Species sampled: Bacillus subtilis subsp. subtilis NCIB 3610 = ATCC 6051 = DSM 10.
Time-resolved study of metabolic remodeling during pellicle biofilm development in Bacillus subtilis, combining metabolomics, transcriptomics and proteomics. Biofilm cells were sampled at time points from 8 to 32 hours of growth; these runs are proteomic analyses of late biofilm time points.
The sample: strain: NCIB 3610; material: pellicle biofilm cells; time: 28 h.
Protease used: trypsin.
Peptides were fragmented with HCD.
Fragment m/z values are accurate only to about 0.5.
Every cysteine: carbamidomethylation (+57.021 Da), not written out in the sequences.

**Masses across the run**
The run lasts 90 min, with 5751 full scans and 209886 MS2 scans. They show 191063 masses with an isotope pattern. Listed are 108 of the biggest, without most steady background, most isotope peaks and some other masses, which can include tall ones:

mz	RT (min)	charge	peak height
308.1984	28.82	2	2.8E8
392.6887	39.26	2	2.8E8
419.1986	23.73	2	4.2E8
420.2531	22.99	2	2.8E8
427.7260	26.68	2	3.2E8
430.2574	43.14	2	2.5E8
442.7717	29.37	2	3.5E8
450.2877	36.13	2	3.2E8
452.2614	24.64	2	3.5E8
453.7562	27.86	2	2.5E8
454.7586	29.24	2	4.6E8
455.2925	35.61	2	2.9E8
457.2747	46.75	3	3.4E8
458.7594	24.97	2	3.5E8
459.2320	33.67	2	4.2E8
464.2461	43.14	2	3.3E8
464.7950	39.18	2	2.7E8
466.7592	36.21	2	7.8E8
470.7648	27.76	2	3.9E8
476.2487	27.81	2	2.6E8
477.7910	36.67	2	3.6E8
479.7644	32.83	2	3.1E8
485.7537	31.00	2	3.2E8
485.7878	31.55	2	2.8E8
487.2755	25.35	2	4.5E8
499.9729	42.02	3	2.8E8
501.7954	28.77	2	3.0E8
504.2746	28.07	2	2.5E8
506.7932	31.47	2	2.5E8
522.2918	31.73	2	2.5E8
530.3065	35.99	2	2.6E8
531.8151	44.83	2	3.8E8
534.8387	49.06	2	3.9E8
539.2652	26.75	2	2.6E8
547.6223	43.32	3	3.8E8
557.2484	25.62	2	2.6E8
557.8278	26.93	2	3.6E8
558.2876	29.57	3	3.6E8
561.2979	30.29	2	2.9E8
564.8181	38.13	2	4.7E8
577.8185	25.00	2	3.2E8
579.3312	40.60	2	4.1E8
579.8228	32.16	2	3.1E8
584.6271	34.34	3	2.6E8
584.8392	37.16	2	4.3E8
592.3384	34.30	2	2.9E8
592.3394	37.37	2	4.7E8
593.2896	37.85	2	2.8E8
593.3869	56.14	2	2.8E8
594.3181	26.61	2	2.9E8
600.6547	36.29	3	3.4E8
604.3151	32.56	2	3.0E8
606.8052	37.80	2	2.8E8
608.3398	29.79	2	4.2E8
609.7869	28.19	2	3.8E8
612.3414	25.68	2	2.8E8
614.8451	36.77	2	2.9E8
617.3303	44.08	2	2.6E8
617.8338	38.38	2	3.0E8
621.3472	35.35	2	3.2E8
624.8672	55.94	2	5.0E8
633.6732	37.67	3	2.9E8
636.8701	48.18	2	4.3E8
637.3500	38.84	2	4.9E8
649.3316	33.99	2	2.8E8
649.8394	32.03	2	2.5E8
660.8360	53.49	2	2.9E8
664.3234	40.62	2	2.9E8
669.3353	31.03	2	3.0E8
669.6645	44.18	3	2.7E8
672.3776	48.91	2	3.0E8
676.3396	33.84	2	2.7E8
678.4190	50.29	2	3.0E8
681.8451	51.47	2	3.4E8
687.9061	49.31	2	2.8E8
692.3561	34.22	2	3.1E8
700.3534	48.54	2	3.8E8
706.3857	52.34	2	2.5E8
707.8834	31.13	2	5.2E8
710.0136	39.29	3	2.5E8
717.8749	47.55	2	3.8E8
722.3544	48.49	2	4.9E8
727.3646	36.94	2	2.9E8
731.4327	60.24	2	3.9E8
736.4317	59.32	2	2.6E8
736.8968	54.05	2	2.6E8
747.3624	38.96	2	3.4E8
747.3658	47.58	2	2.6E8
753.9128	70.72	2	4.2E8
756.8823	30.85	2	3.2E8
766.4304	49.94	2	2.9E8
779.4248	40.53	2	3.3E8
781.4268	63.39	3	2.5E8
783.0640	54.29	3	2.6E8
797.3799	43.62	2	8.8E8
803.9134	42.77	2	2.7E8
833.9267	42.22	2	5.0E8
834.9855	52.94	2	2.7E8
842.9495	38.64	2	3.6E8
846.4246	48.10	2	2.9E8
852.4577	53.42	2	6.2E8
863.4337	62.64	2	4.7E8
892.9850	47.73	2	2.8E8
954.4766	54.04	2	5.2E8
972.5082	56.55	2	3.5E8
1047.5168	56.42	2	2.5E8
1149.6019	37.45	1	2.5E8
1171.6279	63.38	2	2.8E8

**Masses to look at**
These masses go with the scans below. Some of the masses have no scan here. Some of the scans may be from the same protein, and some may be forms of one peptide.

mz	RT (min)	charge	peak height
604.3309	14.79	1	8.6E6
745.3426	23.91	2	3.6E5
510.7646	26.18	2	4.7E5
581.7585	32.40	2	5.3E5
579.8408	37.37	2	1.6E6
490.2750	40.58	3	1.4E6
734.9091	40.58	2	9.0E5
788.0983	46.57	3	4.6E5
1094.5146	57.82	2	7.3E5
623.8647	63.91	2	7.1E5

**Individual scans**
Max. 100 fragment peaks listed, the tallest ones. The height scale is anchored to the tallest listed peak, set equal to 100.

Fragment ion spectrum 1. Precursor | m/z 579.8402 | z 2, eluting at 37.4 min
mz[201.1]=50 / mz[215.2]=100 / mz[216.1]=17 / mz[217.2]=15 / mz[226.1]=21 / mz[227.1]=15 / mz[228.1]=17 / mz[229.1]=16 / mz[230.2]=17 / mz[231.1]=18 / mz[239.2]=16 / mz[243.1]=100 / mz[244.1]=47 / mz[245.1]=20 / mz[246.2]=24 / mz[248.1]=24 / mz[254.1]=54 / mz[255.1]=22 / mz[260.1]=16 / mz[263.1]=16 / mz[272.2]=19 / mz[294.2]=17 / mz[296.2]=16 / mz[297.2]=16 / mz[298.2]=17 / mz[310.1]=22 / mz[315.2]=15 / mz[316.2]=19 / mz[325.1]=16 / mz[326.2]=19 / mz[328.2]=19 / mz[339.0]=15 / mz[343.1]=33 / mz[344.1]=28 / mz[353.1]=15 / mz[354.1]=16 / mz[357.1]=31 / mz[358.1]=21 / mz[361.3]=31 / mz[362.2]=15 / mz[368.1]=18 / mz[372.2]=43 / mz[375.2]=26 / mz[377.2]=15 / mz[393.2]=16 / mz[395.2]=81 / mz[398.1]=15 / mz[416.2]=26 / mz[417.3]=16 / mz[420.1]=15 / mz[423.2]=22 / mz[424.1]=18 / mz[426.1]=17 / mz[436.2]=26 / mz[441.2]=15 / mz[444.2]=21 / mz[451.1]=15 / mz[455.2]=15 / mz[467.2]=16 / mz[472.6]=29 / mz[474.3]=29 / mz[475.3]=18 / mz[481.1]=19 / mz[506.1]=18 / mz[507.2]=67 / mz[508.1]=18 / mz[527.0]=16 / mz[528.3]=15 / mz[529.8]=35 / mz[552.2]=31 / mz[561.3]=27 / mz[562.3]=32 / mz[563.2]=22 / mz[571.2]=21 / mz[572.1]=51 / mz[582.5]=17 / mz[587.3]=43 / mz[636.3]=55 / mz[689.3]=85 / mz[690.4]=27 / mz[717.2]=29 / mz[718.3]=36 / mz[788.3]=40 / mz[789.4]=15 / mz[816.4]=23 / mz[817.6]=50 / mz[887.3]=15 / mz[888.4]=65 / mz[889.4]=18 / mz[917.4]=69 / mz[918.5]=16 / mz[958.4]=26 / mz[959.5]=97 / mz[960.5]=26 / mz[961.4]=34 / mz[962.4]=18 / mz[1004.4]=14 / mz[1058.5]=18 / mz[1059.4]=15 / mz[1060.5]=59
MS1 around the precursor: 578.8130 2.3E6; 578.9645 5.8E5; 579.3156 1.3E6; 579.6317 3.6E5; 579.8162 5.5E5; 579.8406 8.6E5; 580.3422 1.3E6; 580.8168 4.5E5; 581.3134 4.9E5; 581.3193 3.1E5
Proposed peptides: {"VTAAVNELLTK": "99%"}
Annotation:
| m/z | ion |
|---|---|
| 248.1 | y2 |
| 361.3 | y3 |
| 474.3 | y4 |
| 717.2 | y6 |
| 816.4 | y7 |
| 887.3 | y8 |
| 958.4 | y9 |
| 201.1 | b2 |
| 272.2 | b3 |
| 343.1 | b4 |
| 230.2 | y2-H2O |
| 254.1 | b3-H2O |
| 325.1 | b4-H2O |
| 315.2 | a4 |

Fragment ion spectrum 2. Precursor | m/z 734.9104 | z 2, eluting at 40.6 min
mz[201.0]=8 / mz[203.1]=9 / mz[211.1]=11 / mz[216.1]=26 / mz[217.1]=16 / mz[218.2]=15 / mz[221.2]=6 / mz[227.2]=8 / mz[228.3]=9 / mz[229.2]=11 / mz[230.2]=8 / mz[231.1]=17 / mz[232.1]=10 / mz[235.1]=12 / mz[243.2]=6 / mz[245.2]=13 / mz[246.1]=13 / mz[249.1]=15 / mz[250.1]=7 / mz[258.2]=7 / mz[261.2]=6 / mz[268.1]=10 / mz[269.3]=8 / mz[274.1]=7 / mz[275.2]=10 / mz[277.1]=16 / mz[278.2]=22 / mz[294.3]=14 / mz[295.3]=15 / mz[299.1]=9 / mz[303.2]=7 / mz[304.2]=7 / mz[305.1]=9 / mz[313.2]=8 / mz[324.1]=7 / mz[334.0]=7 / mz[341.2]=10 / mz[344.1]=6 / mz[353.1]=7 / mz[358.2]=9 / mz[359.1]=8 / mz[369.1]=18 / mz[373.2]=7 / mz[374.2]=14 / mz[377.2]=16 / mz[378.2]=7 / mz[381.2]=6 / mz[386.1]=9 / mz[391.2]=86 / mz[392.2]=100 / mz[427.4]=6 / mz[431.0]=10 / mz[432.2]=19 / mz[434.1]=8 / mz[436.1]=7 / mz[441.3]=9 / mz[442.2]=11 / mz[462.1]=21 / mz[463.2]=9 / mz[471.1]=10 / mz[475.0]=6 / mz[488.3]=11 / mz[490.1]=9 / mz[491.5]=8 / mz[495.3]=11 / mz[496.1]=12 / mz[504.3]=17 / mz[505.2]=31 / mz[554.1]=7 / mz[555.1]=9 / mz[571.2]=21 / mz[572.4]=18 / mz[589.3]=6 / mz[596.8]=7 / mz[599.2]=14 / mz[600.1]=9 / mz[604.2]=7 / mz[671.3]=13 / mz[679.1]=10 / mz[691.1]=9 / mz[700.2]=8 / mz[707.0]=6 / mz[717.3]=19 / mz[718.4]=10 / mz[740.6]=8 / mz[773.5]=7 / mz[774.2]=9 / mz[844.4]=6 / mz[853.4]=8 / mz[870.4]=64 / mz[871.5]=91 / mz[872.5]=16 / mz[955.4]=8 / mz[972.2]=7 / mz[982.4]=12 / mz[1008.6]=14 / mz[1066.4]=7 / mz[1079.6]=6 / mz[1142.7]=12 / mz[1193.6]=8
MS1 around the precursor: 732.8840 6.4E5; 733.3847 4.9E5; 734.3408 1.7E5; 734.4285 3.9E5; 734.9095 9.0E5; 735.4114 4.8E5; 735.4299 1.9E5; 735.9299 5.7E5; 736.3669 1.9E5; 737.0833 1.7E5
Proposed peptides: {"IYNAHPGLLLMAR": "99%"}
Annotation:
| m/z | ion |
|---|---|
| 246.1 | y2 |
| 377.2 | y3 |
| 773.5 | y7 |
| 870.4 | y8 |
| 504.3 | y9 2+ |
| 596.8 | y11 2+ |
| 277.1 | b2 |
| 391.2 | b3 |
| 462.1 | b4 |
| 599.2 | b5 |
| 853.4 | y8-NH3 |
| 373.2 | b3-H2O |
| 374.2 | b3-NH3 |
| 249.1 | a2 |
| 571.2 | a5 |

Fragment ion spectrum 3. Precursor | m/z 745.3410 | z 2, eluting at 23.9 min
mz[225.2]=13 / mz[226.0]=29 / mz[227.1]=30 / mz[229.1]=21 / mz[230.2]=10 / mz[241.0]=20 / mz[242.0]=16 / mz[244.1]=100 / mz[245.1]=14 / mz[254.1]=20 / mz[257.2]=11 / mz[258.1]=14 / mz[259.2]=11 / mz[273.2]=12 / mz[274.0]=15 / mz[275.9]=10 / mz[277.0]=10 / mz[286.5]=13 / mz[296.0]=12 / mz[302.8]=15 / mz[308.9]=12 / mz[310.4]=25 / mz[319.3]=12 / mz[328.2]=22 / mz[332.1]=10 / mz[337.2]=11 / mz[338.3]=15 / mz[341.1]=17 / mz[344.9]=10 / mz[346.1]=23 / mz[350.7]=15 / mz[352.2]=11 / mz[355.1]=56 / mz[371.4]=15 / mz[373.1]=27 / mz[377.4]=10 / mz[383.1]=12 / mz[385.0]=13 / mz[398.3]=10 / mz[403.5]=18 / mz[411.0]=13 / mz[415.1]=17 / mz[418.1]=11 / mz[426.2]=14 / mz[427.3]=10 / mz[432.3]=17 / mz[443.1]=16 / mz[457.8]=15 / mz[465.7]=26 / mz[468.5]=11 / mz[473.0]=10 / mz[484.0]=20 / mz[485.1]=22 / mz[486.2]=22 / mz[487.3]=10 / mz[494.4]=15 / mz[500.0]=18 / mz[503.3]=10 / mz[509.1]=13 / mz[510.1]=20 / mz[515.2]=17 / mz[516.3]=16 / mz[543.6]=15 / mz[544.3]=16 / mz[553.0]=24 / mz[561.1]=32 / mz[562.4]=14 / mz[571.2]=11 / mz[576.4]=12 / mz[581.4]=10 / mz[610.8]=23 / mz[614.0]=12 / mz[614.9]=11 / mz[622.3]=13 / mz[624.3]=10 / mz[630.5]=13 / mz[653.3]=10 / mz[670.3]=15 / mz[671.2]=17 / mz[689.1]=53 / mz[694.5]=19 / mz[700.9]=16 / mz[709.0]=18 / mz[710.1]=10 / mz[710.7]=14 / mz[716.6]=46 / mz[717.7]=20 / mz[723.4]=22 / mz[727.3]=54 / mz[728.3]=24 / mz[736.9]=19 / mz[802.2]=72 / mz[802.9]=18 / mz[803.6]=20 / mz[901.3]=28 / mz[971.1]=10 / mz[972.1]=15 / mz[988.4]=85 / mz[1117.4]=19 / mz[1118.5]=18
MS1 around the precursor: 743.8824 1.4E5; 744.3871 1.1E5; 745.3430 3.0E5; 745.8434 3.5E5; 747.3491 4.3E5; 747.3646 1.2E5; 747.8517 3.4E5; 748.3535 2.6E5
Proposed peptides: {"EDQESVLQEEQR": "99%"}
Annotation:
| m/z | ion |
|---|---|
| 432.3 | y3 |
| 561.1 | y4 |
| 689.1 | y5 |
| 802.2 | y6 |
| 901.3 | y7 |
| 988.4 | y8 |
| 1117.4 | y9 |
| 373.1 | b3 |
| 355.1 | b3-H2O |
| 484.0 | b4-H2O |
| 571.2 | b5-H2O |
| 344.9 | a3 |
| 671.2 | b6-NH3 or y5-H2O |

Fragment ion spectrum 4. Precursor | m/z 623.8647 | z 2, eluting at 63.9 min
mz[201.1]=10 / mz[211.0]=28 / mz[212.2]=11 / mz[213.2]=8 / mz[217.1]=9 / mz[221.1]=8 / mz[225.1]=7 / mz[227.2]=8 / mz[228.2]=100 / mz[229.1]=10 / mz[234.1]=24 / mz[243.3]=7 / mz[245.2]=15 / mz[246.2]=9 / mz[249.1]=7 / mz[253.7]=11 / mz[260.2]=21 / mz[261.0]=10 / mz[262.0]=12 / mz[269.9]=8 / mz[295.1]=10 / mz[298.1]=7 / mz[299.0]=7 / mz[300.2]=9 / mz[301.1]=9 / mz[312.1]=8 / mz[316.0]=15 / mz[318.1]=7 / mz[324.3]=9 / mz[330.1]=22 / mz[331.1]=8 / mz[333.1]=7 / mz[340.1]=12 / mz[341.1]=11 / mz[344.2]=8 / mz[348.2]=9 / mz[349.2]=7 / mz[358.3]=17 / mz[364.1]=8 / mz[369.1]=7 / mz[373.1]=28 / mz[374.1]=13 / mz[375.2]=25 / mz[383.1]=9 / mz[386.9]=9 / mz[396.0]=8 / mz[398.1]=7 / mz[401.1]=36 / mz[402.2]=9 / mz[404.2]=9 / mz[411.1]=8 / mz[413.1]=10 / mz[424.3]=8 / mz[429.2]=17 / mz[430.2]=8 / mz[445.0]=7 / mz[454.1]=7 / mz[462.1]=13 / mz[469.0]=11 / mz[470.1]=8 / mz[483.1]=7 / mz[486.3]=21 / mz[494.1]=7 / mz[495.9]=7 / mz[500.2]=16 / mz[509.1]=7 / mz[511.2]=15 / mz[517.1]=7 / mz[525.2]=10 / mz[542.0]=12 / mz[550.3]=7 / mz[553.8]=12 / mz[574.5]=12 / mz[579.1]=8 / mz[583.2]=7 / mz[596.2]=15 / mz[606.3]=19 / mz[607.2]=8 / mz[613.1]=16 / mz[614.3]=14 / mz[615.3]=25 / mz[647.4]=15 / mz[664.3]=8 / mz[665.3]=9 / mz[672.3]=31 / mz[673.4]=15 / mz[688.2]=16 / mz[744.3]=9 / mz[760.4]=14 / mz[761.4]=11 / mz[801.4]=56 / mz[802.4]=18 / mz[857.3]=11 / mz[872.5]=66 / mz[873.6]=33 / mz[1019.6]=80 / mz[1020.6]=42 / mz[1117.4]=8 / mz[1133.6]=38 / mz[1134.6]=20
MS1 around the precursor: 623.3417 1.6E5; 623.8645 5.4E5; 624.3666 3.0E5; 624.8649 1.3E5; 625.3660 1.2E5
Proposed peptides: {"INFAEWLLLK": "99%"}
Annotation:
| m/z | ion |
|---|---|
| 260.2 | y2 |
| 373.1 | y3 |
| 486.3 | y4 |
| 672.3 | y5 |
| 801.4 | y6 |
| 401.1 | y6 2+ |
| 872.5 | y7 |
| 1019.6 | y8 |
| 1133.6 | y9 |
| 228.2 | b2 |
| 375.2 | b3 |
| 211.0 | b2-NH3 |
| 429.2 | b4-NH3 |
| 673.4 | y5 M+1 |
| 802.4 | y6 M+1 |
| 873.6 | y7 M+1 |
| 1020.6 | y8 M+1 |
| 1134.6 | y9 M+1 |

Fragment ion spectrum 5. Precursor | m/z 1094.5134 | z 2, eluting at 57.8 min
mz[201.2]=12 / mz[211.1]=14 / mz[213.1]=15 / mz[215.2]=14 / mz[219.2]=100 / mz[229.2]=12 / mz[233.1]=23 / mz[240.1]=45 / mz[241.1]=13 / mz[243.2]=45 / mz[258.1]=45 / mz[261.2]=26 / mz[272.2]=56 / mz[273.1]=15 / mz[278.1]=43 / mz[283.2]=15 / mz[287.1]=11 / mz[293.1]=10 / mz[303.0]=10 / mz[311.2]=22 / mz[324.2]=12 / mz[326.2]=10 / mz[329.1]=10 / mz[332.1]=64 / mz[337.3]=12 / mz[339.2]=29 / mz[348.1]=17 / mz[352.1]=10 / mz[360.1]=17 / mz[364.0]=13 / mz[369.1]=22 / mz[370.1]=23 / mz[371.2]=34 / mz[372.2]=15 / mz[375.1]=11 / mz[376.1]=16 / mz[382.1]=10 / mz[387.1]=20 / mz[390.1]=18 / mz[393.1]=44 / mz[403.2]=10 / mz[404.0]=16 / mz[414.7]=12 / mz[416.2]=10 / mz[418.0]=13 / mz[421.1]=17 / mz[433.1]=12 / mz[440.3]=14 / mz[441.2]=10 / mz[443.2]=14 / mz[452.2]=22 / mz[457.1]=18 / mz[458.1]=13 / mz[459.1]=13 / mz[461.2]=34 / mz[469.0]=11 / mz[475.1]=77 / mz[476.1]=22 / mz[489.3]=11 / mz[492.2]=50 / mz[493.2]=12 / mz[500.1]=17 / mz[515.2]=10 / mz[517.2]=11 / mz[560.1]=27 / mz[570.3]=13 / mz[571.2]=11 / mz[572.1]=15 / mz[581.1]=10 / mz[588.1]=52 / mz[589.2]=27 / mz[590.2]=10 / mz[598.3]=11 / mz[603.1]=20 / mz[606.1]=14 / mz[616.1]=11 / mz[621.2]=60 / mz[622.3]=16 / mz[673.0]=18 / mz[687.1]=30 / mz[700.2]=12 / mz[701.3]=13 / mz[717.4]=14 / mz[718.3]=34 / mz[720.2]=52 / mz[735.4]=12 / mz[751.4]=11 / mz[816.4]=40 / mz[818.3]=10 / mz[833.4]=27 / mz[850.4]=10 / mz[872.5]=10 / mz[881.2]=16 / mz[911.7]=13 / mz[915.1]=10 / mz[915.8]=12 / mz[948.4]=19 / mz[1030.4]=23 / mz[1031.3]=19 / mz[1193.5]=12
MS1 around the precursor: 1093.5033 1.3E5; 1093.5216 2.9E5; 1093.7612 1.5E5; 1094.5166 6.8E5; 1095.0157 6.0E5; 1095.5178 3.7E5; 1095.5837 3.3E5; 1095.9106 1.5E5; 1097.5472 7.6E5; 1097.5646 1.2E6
Proposed peptides: {"AFLEQEYPDFDIVEVDMK": "99%"}
Annotation:
| m/z | ion |
|---|---|
| 278.1 | y2 |
| 393.1 | y3 |
| 492.2 | y4 |
| 621.2 | y5 |
| 720.2 | y6 |
| 833.4 | y7 |
| 948.4 | y8 |
| 219.2 | b2 |
| 332.1 | b3 |
| 461.2 | b4 |
| 718.3 | b6 |
| 375.1 | y3-H2O |
| 376.1 | y3-NH3 |
| 475.1 | y4-NH3 |
| 816.4 | y7-NH3 |
| 1193.5 | y10-NH3 |
| 443.2 | b4-H2O |
| 700.2 | b6-H2O |
| 701.3 | b6-NH3 |
| 433.1 | a4 |
| 476.1 | y4-NH3 M+1 |
| 493.2 | y4 M+1 |
| 622.3 | y5 M+1 |

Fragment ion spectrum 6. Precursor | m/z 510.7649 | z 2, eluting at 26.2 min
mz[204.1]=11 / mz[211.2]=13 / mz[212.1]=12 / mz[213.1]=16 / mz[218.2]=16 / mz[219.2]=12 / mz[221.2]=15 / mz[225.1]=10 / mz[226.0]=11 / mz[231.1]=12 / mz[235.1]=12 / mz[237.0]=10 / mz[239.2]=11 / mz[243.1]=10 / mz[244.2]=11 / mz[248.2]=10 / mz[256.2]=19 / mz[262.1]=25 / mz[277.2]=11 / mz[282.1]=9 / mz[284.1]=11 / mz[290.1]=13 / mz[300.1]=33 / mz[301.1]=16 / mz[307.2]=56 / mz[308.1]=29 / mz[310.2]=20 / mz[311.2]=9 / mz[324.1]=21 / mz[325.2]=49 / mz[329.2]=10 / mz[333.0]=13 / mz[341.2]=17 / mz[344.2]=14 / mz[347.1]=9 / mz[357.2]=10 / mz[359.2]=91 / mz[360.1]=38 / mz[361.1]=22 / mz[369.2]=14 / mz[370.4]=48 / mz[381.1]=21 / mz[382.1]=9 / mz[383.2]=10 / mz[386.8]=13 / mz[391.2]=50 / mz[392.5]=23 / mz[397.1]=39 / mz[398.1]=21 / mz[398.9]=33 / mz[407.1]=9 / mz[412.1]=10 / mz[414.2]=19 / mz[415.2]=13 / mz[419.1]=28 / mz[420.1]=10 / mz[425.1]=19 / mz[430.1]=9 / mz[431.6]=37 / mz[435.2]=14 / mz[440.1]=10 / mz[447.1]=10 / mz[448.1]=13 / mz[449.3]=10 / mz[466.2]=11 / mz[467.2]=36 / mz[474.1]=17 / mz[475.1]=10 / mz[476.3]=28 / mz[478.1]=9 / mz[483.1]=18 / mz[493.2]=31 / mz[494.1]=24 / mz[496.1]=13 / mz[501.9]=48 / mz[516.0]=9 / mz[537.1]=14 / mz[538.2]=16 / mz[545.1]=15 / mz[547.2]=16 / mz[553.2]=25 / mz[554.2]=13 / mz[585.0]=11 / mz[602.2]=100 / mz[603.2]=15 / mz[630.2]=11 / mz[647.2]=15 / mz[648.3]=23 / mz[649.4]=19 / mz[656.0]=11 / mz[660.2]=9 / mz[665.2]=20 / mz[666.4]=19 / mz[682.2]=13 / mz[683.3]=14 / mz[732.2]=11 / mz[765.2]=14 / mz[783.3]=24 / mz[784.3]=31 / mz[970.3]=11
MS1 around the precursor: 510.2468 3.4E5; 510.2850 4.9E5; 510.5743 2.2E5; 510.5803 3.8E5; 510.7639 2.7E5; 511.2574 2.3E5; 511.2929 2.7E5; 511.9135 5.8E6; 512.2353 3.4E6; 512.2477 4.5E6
Proposed peptides: no peptide assigned

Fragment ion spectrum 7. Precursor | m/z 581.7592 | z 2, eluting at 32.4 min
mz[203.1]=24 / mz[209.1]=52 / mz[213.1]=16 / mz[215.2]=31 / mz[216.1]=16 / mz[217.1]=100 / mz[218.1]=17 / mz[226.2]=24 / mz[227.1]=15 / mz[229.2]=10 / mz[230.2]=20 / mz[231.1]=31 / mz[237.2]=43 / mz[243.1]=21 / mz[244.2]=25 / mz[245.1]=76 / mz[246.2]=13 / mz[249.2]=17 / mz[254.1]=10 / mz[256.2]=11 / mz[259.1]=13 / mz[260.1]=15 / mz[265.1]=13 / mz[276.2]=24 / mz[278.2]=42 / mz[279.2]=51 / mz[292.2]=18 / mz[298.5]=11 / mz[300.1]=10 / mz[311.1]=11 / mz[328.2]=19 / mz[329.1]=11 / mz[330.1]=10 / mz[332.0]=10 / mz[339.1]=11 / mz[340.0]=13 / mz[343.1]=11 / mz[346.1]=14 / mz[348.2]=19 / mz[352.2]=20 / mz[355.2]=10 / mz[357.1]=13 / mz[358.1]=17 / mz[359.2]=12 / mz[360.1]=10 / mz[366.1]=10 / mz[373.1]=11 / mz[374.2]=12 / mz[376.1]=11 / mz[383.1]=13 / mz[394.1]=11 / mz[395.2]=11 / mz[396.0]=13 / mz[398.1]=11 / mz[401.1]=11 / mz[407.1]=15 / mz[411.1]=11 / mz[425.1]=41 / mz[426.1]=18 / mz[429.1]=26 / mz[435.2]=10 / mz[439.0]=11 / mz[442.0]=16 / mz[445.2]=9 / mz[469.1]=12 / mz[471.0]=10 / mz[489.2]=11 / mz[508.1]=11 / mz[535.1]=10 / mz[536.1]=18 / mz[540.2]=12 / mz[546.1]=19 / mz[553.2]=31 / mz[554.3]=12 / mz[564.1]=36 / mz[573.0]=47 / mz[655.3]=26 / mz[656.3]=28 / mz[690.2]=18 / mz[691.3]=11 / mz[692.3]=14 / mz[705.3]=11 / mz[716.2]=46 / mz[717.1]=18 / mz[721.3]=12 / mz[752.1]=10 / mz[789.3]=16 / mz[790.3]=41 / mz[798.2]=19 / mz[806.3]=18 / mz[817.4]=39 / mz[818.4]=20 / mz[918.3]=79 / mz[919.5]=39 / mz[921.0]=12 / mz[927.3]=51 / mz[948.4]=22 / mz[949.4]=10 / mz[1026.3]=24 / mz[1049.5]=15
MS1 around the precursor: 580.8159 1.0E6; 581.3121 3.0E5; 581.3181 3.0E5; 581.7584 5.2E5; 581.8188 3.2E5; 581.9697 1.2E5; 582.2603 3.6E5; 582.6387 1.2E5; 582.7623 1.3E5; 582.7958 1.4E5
Proposed peptides: {"DETTYQFMK": "99%"}
Annotation:
| m/z | ion |
|---|---|
| 278.2 | y2 |
| 425.1 | y3 |
| 553.2 | y4 |
| 716.2 | y5 |
| 817.4 | y6 |
| 918.3 | y7 |
| 245.1 | b2 |
| 346.1 | b3 |
| 260.1 | y2-H2O |
| 407.1 | y3-H2O |
| 429.1 | b4-H2O |
| 217.1 | a2 |
| 573.0 | precursor-H2O 2+ |
| 554.3 | y4 M+1 |
| 717.1 | y5 M+1 |
| 818.4 | y6 M+1 |

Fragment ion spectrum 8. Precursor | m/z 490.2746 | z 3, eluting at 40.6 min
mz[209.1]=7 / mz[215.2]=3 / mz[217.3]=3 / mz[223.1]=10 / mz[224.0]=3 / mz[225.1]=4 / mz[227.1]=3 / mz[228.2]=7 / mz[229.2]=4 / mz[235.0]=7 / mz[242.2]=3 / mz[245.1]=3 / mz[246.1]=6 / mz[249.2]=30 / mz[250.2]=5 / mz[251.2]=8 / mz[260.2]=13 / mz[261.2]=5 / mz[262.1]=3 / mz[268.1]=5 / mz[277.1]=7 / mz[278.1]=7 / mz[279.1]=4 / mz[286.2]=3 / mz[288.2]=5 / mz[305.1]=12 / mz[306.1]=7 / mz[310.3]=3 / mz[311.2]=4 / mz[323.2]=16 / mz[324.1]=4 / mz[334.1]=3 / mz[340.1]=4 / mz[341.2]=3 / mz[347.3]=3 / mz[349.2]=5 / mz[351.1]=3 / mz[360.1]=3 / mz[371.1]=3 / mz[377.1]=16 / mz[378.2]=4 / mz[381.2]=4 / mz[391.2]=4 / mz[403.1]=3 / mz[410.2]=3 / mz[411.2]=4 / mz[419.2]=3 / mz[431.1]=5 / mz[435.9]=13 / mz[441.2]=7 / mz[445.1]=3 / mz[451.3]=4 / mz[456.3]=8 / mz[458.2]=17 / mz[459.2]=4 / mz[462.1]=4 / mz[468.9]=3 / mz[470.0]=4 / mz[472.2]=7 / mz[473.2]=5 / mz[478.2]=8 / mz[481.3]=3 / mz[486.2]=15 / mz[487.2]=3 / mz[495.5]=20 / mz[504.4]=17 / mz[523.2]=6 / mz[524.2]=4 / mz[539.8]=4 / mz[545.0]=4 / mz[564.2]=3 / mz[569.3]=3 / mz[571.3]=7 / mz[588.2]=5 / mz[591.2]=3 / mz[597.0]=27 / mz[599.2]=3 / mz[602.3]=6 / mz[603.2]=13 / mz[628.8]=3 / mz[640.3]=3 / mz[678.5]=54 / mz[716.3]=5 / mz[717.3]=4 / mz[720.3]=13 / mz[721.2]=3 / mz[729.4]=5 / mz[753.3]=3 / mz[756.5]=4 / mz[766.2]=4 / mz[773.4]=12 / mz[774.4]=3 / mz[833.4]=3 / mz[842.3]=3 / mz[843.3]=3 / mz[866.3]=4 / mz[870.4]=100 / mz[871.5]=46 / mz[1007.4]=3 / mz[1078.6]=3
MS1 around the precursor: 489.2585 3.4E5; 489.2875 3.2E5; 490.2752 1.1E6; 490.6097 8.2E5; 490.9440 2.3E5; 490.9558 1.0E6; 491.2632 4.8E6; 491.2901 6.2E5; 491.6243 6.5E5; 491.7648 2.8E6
Same neutral mass as scan 2, at another charge and at about the same time. Recurring here: that scan's b4, b5, y2, y3, y7, y8, y9 2+ and y11 2+.
Proposed peptides: {"IYNAHPGLLLMAR": "99%"}
Annotation:
| m/z | ion |
|---|---|
| 246.1 | y2 |
| 377.1 | y3 |
| 603.2 | y5 |
| 773.4 | y7 |
| 870.4 | y8 |
| 435.9 | y8 2+ |
| 1007.4 | y9 |
| 504.4 | y9 2+ |
| 1078.6 | y10 |
| 597.0 | y11 2+ |
| 678.5 | y12 2+ |
| 277.1 | b2 |
| 391.2 | b3 |
| 462.1 | b4 |
| 599.2 | b5 |
| 753.3 | b7 |
| 866.3 | b8 |
| 249.2 | a2 |
| 378.2 | y3 M+1 |
| 774.4 | y7 M+1 |
| 871.5 | y8 M+1 |

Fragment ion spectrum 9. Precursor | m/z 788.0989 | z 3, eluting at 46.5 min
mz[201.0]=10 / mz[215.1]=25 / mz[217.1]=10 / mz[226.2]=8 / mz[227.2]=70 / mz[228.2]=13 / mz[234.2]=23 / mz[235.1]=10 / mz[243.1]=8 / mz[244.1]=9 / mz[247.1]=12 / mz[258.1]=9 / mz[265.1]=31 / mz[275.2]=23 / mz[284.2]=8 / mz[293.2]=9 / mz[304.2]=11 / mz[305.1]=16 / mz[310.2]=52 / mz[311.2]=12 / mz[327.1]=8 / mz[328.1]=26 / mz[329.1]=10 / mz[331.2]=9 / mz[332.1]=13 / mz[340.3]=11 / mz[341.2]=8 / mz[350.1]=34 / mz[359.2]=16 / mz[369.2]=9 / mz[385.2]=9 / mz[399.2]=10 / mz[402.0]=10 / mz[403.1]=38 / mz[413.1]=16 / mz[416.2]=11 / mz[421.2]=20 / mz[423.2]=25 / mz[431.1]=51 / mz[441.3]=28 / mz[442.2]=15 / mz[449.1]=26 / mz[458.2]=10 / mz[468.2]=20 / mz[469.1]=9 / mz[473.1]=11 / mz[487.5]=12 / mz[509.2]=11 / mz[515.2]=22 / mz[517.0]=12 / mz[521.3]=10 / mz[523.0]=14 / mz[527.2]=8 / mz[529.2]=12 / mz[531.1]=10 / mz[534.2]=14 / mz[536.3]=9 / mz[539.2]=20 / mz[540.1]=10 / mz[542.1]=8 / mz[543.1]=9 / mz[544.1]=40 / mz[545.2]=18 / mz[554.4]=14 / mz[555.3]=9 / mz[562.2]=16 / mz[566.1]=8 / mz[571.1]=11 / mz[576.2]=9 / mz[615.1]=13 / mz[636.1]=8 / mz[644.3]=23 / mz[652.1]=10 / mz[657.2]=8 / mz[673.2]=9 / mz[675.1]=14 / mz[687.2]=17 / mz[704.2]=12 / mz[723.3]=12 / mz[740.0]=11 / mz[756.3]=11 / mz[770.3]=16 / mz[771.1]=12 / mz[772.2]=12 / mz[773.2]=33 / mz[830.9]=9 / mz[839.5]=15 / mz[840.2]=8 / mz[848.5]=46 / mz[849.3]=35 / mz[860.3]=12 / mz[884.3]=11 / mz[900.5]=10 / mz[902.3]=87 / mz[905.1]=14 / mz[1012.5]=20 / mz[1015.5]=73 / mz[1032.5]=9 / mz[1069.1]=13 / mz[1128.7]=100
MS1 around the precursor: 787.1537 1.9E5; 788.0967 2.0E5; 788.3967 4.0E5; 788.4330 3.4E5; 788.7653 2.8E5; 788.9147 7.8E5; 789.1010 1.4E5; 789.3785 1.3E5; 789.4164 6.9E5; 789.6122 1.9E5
Proposed peptides: {"IILTLLPSHDNLGDHAIAYASK": "99%"}
Annotation:
| m/z | ion |
|---|---|
| 234.2 | y2 |
| 305.1 | y3 |
| 468.2 | y4 |
| 539.2 | y5 |
| 723.3 | y7 |
| 860.3 | y8 |
| 431.1 | y8 2+ |
| 1032.5 | y10 |
| 756.3 | y14 2+ |
| 848.5 | y16 2+ |
| 905.1 | y17 2+ |
| 227.2 | b2 |
| 340.3 | b3 |
| 441.3 | b4 |
| 554.4 | b5 |
| 536.3 | b5-H2O |

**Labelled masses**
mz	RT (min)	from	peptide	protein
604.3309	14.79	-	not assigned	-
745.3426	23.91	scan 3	EDQESVLQEEQR	epsI
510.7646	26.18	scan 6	not assigned	-
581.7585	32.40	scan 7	DETTYQFMK	epsI
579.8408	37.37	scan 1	VTAAVNELLTK	epsI
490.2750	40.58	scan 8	IYNAHPGLLLMAR	epsI
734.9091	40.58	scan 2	IYNAHPGLLLMAR	epsI
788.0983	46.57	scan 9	IILTLLPSHDNLGDHAIAYASK	epsI
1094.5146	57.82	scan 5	AFLEQEYPDFDIVEVDMK	epsI
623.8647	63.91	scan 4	INFAEWLLLK	epsI

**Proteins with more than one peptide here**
- Scans 1, 2, 3, 4, 5, 7, 8 and 9: 7 peptides of Putative pyruvyl transferase EpsI (epsI, P71058). These scans cover residues 8-17, 42-81, 156-177, 213-224 and 323-333 of its 358 residues.